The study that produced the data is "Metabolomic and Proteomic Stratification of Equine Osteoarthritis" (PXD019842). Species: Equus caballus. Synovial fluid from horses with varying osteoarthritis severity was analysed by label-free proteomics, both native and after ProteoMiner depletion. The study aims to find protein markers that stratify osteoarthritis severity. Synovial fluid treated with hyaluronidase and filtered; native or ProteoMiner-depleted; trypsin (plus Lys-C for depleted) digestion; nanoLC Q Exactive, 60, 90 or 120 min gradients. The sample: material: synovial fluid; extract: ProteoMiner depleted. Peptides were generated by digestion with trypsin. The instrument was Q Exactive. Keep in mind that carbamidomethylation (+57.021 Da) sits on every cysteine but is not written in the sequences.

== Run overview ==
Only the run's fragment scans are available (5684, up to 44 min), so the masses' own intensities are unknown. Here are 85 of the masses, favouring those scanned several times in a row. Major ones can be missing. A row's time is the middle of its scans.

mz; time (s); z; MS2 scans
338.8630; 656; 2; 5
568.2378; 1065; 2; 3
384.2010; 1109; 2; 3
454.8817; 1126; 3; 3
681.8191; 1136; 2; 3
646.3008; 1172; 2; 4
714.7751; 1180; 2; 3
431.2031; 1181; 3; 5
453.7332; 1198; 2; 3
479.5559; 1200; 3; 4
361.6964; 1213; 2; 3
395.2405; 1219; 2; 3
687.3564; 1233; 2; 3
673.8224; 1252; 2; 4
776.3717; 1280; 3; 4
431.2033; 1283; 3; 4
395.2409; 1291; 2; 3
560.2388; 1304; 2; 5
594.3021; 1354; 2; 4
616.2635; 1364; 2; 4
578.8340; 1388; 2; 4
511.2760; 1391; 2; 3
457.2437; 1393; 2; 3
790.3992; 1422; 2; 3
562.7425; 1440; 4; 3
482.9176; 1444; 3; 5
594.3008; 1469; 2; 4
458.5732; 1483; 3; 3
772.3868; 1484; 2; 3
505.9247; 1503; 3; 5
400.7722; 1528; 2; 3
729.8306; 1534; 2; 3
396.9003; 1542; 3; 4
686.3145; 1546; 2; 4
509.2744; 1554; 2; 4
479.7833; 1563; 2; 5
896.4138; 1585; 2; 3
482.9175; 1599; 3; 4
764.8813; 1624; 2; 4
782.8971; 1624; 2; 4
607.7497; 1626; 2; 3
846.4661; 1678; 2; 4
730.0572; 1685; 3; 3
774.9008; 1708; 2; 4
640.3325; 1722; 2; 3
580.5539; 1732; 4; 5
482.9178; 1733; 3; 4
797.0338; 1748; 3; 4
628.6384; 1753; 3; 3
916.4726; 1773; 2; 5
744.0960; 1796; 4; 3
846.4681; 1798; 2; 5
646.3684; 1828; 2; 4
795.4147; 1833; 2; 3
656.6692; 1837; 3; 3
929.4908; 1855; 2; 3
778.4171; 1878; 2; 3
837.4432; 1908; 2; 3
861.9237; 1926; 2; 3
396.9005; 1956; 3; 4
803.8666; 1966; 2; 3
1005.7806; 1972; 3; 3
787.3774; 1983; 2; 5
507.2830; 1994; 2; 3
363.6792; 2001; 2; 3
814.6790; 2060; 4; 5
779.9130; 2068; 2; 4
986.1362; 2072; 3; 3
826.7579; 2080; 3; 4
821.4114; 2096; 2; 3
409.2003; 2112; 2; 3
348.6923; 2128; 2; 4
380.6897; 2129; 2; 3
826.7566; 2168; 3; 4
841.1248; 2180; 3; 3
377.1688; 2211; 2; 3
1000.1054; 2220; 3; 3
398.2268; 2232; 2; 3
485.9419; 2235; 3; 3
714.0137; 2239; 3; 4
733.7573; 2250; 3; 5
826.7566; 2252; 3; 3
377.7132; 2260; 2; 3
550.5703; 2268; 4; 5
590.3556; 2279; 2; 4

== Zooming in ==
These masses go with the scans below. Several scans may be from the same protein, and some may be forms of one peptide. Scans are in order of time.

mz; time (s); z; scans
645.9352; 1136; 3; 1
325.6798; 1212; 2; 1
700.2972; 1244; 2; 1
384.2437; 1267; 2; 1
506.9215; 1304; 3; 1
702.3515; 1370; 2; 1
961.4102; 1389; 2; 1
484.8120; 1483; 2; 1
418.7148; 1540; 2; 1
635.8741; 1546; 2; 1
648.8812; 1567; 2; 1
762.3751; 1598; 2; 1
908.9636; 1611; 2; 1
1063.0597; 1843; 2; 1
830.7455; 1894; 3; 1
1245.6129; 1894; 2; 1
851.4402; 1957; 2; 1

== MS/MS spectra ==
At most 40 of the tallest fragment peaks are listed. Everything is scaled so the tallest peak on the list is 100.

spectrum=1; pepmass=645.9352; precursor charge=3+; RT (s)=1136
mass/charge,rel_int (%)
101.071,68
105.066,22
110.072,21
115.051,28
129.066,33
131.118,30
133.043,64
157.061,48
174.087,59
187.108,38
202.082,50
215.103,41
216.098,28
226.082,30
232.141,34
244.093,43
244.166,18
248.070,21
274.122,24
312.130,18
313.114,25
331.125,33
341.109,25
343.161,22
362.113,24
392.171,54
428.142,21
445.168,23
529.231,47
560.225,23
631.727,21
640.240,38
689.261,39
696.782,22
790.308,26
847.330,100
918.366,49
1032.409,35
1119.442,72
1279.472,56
Explained peaks: Imm-Q = 101.071 | Imm-H = 110.072 | internal AG = 129.066 | Imm-C(cam) = 133.043 | a2 = 174.087 | internal DV-CO = 187.108 | b2 = 202.082 | internal DV = 215.103 | internal SQ = 216.098 | y2 = 232.141 | internal QD = 244.093 | internal CS = 248.070 | internal IC = 274.122 | b3-H2O = 312.130 | b3-NH3 = 313.114 | internal SQD = 331.125 | internal QDV = 343.161 | internal CSN = 362.113 | y3 = 392.171 | b4-NH3 = 428.142 | b4 = 445.168 | y4 = 529.231 | y10++ = 560.225 | y11-NH3++ = 631.727 | y11++ = 640.240 | y5 = 689.261 | y12++ = 696.782 | y6 = 790.308 | y7 = 847.330 | y8 = 918.366 | y9 = 1032.409 | y10 = 1119.442 | y11 = 1279.472
Peptide: NSQDVICSNAGTCHCGR
Certainty: very high, 99%
From: Integrin beta-like protein 1 (ITGBL1, A0A9L0SZM1)

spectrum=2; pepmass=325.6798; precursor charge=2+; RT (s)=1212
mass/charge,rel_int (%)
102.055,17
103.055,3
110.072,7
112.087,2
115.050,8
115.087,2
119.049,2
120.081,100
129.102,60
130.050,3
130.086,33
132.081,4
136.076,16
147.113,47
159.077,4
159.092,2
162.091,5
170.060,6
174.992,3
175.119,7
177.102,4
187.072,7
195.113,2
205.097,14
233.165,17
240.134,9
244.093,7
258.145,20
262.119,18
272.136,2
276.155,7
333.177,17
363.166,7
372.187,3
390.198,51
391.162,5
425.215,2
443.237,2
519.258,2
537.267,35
Explained peaks: internal GG = 115.050 | Imm-F = 120.081 | internal FG-CO = 177.102 | internal FG = 205.097 | a2 = 233.165 | y3-H2O = 258.145 | internal FGG = 262.119 | y3 = 276.155 | y4 = 333.177 | y5-H2O = 372.187 | y5 = 390.198 | y6-H2O = 519.258 | y6 = 537.267
Peptide: IFGGSVA
Certainty: high, 95%
From: Complement C1s subcomponent (C1S, A0A9L0SXE9)

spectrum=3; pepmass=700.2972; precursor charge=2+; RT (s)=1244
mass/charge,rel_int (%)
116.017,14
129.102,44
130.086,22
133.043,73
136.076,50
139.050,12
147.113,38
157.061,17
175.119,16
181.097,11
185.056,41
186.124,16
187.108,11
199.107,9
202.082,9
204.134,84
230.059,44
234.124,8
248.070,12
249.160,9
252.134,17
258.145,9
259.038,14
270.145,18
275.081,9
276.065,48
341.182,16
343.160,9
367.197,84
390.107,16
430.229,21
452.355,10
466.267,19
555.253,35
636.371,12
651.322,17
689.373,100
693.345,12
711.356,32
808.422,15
Explained peaks: y1-H2O = 129.102 | y1-NH3 = 130.086 | a1 = 133.043 | Imm-Y = 136.076 | y1 = 147.113 | y2-H2O = 186.124 | y2-NH3 = 187.108 | internal NS = 202.082 | y2 = 204.134 | a2 = 248.070 | b2 = 276.065 | internal GN(deam)GL = 343.160 | y3 = 367.197 | b3 = 390.107 | y4 = 466.267 | y6 = 636.371 | y8 = 808.422
Peptide: CDNSDGN(deam)GLVYGK
Certainty: high, 95%
From: Integrin beta-like protein 1 (ITGBL1, A0A9L0SZM1)

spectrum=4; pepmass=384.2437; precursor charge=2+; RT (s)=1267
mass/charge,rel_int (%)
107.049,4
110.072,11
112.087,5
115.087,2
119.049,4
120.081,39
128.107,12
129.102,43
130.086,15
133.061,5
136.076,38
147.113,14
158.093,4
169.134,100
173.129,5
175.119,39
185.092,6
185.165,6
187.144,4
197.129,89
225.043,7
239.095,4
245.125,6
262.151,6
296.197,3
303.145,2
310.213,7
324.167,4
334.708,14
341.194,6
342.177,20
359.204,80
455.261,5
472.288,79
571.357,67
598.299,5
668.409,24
Explained peaks: Imm-R-NH3 = 112.087 | y1-NH3 = 158.093 | a2 = 169.134 | y1 = 175.119 | internal PS = 185.092 | b2 = 197.129 | y2-NH3 = 245.125 | y2 = 262.151 | b3 = 296.197 | internal PVI = 310.213 | y6++ = 334.708 | y3-H2O = 341.194 | y3-NH3 = 342.177 | y3 = 359.204 | y4-NH3 = 455.261 | y4 = 472.288 | y5 = 571.357 | y6 = 668.409
Peptide: VPVIPSR
Certainty: very high, 99%
From: Proline and arginine rich end leucine rich repeat protein (PRELP, A0A5F5PMQ1)

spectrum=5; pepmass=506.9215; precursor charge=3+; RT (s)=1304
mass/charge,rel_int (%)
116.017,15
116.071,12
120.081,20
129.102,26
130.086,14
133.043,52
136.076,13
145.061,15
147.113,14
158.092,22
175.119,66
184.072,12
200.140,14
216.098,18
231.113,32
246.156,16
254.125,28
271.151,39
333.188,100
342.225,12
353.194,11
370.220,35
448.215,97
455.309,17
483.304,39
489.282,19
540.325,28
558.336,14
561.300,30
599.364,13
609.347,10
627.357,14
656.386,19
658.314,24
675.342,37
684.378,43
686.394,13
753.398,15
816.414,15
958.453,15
Explained peaks: Imm-C(cam) = 133.043 | internal GS = 145.061 | y1-NH3 = 158.092 | y1 = 175.119 | y4-NH3++ = 216.098 | y2 = 246.156 | b2-NH3 = 254.125 | b2 = 271.151 | y3 = 333.188 | a3 = 342.225 | b3-NH3 = 353.194 | b3 = 370.220 | y4 = 448.215 | a4 = 455.309 | b4 = 483.304 | b5 = 540.325 | y5 = 561.300 | a6 = 599.364 | b6-H2O = 609.347 | b6 = 627.357 | a7 = 656.386 | y6-NH3 = 658.314 | y6 = 675.342 | b7 = 684.378 | b9 = 958.453
Peptide: NRVIGSGCNLDSAR
Certainty: very high, 99%
From: L-lactate dehydrogenase (LDHA, A0A9L0S7B8)

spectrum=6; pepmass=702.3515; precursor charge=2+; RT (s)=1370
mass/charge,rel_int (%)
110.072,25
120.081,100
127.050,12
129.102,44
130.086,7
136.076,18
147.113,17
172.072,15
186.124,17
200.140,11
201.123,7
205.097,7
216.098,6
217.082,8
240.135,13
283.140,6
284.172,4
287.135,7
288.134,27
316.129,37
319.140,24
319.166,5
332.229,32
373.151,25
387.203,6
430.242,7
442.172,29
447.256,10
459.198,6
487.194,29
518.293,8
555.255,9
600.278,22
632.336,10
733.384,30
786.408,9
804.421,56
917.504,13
Explained peaks: Imm-F = 120.081 | y1-H2O = 129.102 | y1-NH3 = 130.086 | y1 = 147.113 | internal GN = 172.072 | internal GK = 186.124 | internal GF = 205.097 | internal TN = 216.098 | internal ATN = 287.135 | a3 = 288.134 | b3 = 316.129 | internal FGN = 319.140 | y3 = 332.229 | b4 = 373.151 | y4 = 447.256 | a5 = 459.198 | b5 = 487.194 | y5 = 518.293 | b6 = 600.278 | y6 = 632.336 | y7 = 733.384 | y8-H2O = 786.408 | y8 = 804.421 | y9 = 917.504
Peptide: (pyro)-QGFGNIATNADGKK
Certainty: very high, 99%
From: Fibrinogen beta chain (FGB, F6PH38)

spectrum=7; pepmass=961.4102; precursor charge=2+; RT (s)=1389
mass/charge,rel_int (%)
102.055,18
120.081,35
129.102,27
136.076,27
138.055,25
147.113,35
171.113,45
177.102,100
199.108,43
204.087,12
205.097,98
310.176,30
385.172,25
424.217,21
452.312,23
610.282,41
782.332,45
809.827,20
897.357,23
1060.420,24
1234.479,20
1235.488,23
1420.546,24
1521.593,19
Explained peaks: Imm-E = 102.055 | Imm-F = 120.081 | y1-H2O = 129.102 | Imm-Y = 136.076 | y1 = 147.113 | internal PT-CO = 171.113 | a2 = 177.102 | internal PT = 199.108 | b2 = 205.097 | y2 = 310.176 | internal PTGE = 385.172 | y3 = 424.217 | y5 = 610.282 | y7 = 782.332 | y15++ = 809.827 | y8 = 897.357 | y9 = 1060.420 | y11 = 1234.479 | y11 isotope = 1235.488 | y13 = 1420.546 | y14 = 1521.593
Peptide: GFVPTGESSYDGDGENYK
Certainty: very high, 99%
From: Latent-transforming growth factor beta-binding protein 1 (LTBP1, F6W6E8)

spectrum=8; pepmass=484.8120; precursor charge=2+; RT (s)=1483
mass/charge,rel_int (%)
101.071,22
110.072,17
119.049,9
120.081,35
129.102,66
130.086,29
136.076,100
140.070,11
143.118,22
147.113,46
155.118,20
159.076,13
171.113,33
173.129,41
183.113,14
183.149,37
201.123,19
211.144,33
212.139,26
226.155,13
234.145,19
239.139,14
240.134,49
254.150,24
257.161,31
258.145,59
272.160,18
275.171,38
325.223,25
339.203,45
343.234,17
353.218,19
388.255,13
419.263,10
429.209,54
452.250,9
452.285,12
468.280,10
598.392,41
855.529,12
Explained peaks: Imm-Q = 101.071 | y1-H2O = 129.102 | y1-NH3 = 130.086 | a2 = 143.118 | y1 = 147.113 | b2 = 171.113 | b3-H2O = 254.150 | y2-H2O = 257.161 | y2-NH3 = 258.145 | b3 = 272.160 | y2 = 275.171 | internal PLQ = 339.203 | b4-H2O = 353.218 | y3 = 388.255 | y8-H2O++ = 419.263 | internal LPLQ = 452.285 | y4-NH3 = 468.280 | y5 = 598.392 | y8 = 855.529
Peptide: LGTVLPLQK
Certainty: very high, 99%
From: Leukocyte cell-derived chemotaxin-2 (LECT2, A0A3Q2HHG3)

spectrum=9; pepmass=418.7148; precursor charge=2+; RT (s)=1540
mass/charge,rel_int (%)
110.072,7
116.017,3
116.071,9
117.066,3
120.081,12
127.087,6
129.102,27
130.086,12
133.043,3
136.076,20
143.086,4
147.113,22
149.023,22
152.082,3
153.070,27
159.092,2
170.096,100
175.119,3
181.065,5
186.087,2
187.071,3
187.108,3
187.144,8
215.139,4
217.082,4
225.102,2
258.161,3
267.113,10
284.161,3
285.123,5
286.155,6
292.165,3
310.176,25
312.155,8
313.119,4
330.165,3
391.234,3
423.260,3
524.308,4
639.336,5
Explained peaks: no ion series assigned
Peptide: unassigned

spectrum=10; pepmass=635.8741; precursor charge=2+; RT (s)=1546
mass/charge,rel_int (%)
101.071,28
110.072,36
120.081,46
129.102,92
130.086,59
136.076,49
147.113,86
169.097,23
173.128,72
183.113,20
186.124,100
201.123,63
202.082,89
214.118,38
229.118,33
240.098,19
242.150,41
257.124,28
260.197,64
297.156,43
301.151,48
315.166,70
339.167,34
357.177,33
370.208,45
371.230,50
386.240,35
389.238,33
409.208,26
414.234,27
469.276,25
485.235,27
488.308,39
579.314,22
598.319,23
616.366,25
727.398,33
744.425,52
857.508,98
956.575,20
Explained peaks: Imm-Q = 101.071 | y1-H2O = 129.102 | y1-NH3 = 130.086 | y1 = 147.113 | a2 = 173.128 | b2-H2O = 183.113 | internal NV-CO = 186.124 | b2 = 201.123 | internal SN = 202.082 | internal NV = 214.118 | internal VE = 229.118 | internal LQ = 242.150 | internal QQ = 257.124 | y2 = 260.197 | b3-H2O = 297.156 | internal SNV = 301.151 | b3 = 315.166 | internal QVE-H2O = 339.167 | internal QVE = 357.177 | internal LQQ = 370.208 | y3-H2O = 371.230 | a4 = 386.240 | y3 = 389.238 | b4 = 414.234 | internal VLQQ = 469.276 | internal QQVE = 485.235 | y4 = 488.308 | y5 = 616.366 | y6-NH3 = 727.398 | y6 = 744.425 | y7 = 857.508 | y8 = 956.575
Peptide: LSNVLQQVEIK
Certainty: very high, 99%
From: Apolipoprotein B (APOB, A0A3Q2HRX3)

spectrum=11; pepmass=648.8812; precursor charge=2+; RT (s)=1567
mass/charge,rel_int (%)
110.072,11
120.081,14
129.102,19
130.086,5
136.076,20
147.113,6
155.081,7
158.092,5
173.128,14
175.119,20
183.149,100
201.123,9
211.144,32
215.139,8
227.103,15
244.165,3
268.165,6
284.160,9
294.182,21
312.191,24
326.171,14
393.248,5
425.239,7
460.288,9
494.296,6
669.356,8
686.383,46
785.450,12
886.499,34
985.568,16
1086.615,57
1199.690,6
Explained peaks: y1-NH3 = 158.092 | internal TV-CO = 173.128 | y1 = 175.119 | a2 = 183.149 | internal TV = 201.123 | b2 = 211.144 | internal IT = 215.139 | internal PE = 227.103 | b3-H2O = 294.182 | b3 = 312.191 | internal VPE = 326.171 | b4-H2O = 393.248 | internal VPEV = 425.239 | y4 = 460.288 | b5-H2O = 494.296 | y6-NH3 = 669.356 | y6 = 686.383 | y7 = 785.450 | y8 = 886.499 | y9 = 985.568 | y10 = 1086.615 | y11 = 1199.690
Peptide: PITVTVPEVVSR
Certainty: very high, 99%
From: Clusterin (CLU, Q29482)

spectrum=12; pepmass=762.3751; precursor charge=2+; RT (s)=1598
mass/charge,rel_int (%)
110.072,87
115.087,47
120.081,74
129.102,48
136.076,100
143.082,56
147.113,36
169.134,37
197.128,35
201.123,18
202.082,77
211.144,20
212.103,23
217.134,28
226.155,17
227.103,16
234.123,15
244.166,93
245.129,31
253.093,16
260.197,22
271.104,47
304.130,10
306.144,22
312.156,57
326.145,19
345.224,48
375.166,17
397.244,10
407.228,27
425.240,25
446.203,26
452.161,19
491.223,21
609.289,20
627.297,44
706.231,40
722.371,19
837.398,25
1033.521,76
Explained peaks: a2 = 115.087 | Imm-F = 120.081 | y1-H2O = 129.102 | Imm-Y = 136.076 | b2 = 143.082 | y1 = 147.113 | internal PV-CO = 169.134 | internal PV = 197.128 | internal LS = 201.123 | internal SN = 202.082 | b3-H2O = 212.103 | internal FP-CO = 217.134 | y2-H2O = 226.155 | y2 = 244.166 | internal FP = 245.129 | internal PVD = 312.156 | b4-H2O = 326.145 | y3 = 407.228 | internal PVDL = 425.240 | internal SNFP = 446.203 | b5 = 491.223 | y5 = 609.289 | internal PVDLSD = 627.297 | y6 = 722.371 | y7 = 837.398 | y9 = 1033.521
Peptide: AASNFPVDLSDYPK
Certainty: very high, 99%
From: Apolipoprotein B (APOB, A0A3Q2HRX3)

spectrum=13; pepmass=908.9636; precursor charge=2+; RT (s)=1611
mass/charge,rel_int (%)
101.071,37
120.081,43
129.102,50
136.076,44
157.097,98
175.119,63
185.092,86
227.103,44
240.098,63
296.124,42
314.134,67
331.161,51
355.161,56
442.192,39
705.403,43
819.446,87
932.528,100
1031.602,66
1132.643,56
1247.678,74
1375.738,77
Explained peaks: Imm-Q = 101.071 | Imm-F = 120.081 | a2 = 157.097 | y1 = 175.119 | b2 = 185.092 | internal PE = 227.103 | b3-H2O = 296.124 | b3 = 314.134 | internal PEQ = 355.161 | b4 = 442.192 | y6 = 705.403 | y7 = 819.446 | y8 = 932.528 | y9 = 1031.602 | y10 = 1132.643 | y11 = 1247.678 | y12 = 1375.738
Peptide: SPEQQDTVLNGNFIVR
Certainty: very high, 99%
From: Inter-alpha-trypsin inhibitor heavy chain 4 (ITIH4, A0A3Q2H3F6)

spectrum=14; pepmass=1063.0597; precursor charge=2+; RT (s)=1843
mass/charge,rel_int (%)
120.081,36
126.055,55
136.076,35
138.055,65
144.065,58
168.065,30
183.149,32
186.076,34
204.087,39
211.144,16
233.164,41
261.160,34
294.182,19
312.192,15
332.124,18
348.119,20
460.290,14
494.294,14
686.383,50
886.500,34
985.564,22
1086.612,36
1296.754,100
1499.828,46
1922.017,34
Explained peaks: Imm-F = 120.081 | Imm-Y = 136.076 | oxonium HexNAc fragment = 138.055 | oxonium HexNAc fragment = 144.065 | oxonium HexNAc-2H2O = 168.065 | internal PI-CO = 183.149 | oxonium HexNAc-H2O = 186.076 | oxonium HexNAc = 204.087 | internal PI = 211.144 | a2 = 233.164 | b2 = 261.160 | internal PIT-H2O = 294.182 | internal PIT = 312.192 | y4 = 460.290 | y6 = 686.383 | y8 = 886.500 | y9 = 985.564 | y10 = 1086.612 | y12 = 1296.754 | Y0 = 1922.017
Peptide: LFDSYPITVTVPEVVSR and O-linked sugar of composition HexNAc1 (+203.079 Da), position not fixed by the fragments
Certainty: high, 90%
From: Clusterin (CLU, Q29482)

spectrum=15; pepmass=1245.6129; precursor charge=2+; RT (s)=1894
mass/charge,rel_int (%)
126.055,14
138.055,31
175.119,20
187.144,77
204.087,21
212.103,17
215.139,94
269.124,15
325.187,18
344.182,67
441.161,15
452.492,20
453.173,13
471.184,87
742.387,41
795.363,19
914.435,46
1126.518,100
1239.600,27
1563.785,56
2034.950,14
Explained peaks: y1 = 175.119 | a2 = 187.144 | internal PN = 212.103 | b2 = 215.139 | internal PGN = 269.124 | internal PNI = 325.187 | b3 = 344.182 | internal PGNSD = 471.184 | y6 = 742.387 | y8 = 914.435 | y10 = 1126.518 | y11 = 1239.600 | y14 = 1563.785
Peptide: TLEIPGNSDPNIIPDGDFSSFVR
Certainty: high, 90%
From: C4a anaphylatoxin (LOC100059239, A0A9L0R7H5)

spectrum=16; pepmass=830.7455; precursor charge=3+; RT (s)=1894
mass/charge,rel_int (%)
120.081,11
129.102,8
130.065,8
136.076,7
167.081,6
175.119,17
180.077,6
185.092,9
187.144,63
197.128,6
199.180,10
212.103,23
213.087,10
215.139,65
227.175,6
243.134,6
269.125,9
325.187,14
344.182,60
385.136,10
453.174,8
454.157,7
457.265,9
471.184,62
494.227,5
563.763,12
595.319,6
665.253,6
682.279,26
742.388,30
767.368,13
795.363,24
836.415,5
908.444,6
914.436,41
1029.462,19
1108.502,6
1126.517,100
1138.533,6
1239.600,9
The same neutral mass as scan 15, in a different charge state and at about the same time. Recurring here: that scan's b2, b3, y1, y6, y8, y10 and y11.
Explained peaks: Imm-F = 120.081 | y1 = 175.119 | internal DP-CO = 185.092 | a2 = 187.144 | b2-H2O = 197.128 | internal II-CO = 199.180 | internal PN = 212.103 | internal DP = 213.087 | b2 = 215.139 | internal II = 227.175 | internal LE = 243.134 | internal PGN = 269.125 | internal PNI = 325.187 | b3 = 344.182 | internal PDGD = 385.136 | b4 = 457.265 | internal PGNSD = 471.184 | y10++ = 563.763 | y5 = 595.319 | y6 = 742.388 | y8 = 914.436 | y9 = 1029.462 | y10-H2O = 1108.502 | y10 = 1126.517 | b11 = 1138.533 | y11 = 1239.600
Peptide: TLEIPGNSDPNIIPDGDFSSFVR
Certainty: very high, 99%
From: C4a anaphylatoxin (LOC100059239, A0A9L0R7H5)

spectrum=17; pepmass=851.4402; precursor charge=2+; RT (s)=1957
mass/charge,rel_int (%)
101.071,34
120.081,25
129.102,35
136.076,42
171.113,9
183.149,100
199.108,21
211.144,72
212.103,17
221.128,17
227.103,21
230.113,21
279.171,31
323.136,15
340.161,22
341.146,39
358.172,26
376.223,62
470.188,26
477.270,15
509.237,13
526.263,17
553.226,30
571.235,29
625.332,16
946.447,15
Explained peaks: a1 = 101.071 | Imm-F = 120.081 | internal TP-CO = 171.113 | internal LP-CO = 183.149 | internal TP = 199.108 | internal LP = 211.144 | b2-H2O = 212.103 | internal PE = 227.103 | b2 = 230.113 | y2 = 279.171 | b3-H2O = 340.161 | b3-NH3 = 341.146 | b3 = 358.172 | y3 = 376.223 | internal PEGGE = 470.188 | y4 = 477.270 | b5-H2O = 526.263 | internal PEGGET = 571.235 | b6-H2O = 625.332 | y9 = 946.447
Peptide: QTQVSVLPEGGETPLF
Certainty: high, 90%
From: Gelsolin (GSN, Q28372)

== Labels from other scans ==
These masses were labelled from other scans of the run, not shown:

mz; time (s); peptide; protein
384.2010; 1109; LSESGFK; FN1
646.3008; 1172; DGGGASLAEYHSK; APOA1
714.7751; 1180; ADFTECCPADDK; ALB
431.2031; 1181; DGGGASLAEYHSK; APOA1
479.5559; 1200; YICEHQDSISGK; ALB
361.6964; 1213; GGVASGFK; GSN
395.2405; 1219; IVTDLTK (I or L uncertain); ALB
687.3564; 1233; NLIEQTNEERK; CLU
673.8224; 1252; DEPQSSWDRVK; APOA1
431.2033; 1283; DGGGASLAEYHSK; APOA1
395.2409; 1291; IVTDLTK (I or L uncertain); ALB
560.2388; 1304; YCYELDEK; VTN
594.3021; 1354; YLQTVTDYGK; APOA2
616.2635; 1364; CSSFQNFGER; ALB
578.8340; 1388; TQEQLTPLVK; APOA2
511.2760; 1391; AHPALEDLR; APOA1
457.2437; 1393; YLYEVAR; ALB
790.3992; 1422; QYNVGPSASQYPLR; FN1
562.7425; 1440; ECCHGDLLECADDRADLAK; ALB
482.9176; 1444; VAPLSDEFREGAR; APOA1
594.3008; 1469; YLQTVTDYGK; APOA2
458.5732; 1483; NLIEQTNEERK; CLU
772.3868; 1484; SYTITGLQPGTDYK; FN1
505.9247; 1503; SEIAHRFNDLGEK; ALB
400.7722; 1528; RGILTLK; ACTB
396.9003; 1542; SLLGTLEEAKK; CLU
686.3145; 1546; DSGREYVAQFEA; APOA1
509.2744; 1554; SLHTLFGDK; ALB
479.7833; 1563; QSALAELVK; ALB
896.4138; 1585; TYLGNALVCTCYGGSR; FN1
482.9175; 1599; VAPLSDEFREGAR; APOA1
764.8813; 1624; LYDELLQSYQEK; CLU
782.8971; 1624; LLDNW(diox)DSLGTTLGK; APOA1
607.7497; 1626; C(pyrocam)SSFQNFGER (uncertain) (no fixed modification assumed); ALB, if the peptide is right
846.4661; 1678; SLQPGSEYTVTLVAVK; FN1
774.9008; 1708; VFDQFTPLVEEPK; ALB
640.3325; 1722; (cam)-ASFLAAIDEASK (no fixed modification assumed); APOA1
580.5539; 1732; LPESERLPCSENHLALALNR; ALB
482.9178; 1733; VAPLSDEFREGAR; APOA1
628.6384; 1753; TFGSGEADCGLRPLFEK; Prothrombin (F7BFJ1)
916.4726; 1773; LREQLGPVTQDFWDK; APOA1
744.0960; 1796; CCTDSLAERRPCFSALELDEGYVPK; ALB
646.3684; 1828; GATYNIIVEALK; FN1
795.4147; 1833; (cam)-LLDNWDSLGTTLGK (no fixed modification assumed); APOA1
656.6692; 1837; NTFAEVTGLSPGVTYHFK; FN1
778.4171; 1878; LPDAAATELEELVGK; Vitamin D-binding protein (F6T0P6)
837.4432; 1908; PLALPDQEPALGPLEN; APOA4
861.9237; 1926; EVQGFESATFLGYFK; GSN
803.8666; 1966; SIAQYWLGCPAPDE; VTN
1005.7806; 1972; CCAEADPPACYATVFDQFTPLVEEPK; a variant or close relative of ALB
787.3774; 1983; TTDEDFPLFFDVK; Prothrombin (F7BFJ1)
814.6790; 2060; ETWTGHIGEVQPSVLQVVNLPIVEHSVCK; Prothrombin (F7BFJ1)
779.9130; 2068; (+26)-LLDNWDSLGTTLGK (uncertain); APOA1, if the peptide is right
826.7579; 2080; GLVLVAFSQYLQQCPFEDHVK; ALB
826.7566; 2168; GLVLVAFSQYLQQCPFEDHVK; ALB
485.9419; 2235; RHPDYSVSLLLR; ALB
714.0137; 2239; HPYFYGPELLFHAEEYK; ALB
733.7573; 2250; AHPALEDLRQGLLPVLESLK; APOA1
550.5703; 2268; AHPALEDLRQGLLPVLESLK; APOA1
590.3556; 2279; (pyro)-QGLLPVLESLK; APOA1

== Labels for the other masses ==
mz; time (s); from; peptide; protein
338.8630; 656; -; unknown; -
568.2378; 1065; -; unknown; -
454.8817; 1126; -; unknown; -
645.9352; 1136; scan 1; NSQDVICSNAGTCHCGR; ITGBL1
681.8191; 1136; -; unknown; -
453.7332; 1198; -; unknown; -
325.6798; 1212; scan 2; IFGGSVA; C1S
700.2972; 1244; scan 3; CDNSDGN(deam)GLVYGK; ITGBL1
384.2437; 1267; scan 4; VPVIPSR; PRELP
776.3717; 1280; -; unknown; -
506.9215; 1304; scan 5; NRVIGSGCNLDSAR; LDHA
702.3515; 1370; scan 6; (pyro)-QGFGNIATNADGKK; FGB
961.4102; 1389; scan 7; GFVPTGESSYDGDGENYK; LTBP1
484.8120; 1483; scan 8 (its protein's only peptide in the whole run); LGTVLPLQK; LECT2 (rests on one peptide)
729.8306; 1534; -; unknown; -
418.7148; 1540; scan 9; unknown; -
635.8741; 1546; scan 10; LSNVLQQVEIK; APOB
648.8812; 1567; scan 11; PITVTVPEVVSR; CLU
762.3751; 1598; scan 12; AASNFPVDLSDYPK; APOB
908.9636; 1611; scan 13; SPEQQDTVLNGNFIVR; ITIH4
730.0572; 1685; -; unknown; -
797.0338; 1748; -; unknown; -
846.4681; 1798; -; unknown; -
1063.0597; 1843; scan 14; LFDSYPITVTVPEVVSR, carrying O-linked sugar of composition HexNAc1 (+203.079 Da) at an undetermined site; CLU
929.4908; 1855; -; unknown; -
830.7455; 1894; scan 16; TLEIPGNSDPNIIPDGDFSSFVR; C4a anaphylatoxin (A0A9L0R7H5)
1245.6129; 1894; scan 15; TLEIPGNSDPNIIPDGDFSSFVR; C4a anaphylatoxin (A0A9L0R7H5)
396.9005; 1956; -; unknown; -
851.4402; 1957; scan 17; QTQVSVLPEGGETPLF; GSN
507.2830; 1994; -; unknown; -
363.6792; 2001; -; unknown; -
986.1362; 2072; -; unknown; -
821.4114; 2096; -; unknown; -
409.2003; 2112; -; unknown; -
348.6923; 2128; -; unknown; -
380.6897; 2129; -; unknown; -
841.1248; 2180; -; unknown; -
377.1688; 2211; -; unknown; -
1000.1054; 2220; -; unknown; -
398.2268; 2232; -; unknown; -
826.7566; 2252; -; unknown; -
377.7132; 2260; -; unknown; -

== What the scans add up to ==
- Scans 1 and 3: 2 peptides of Integrin beta-like protein 1 (ITGBL1, A0A9L0SZM1). These scans cover residues 145-161 and 164-176 of its 494 residues.
- Scans 10 and 12: 2 peptides of Apolipoprotein B (APOB, A0A3Q2HRX3). These scans cover residues 1184-1197 and 2371-2381 of its 4562 residues.
- Scans 11 and 14: 2 peptides of Clusterin (CLU, Q29482). These scans cover residues 409-425 of its 449 residues.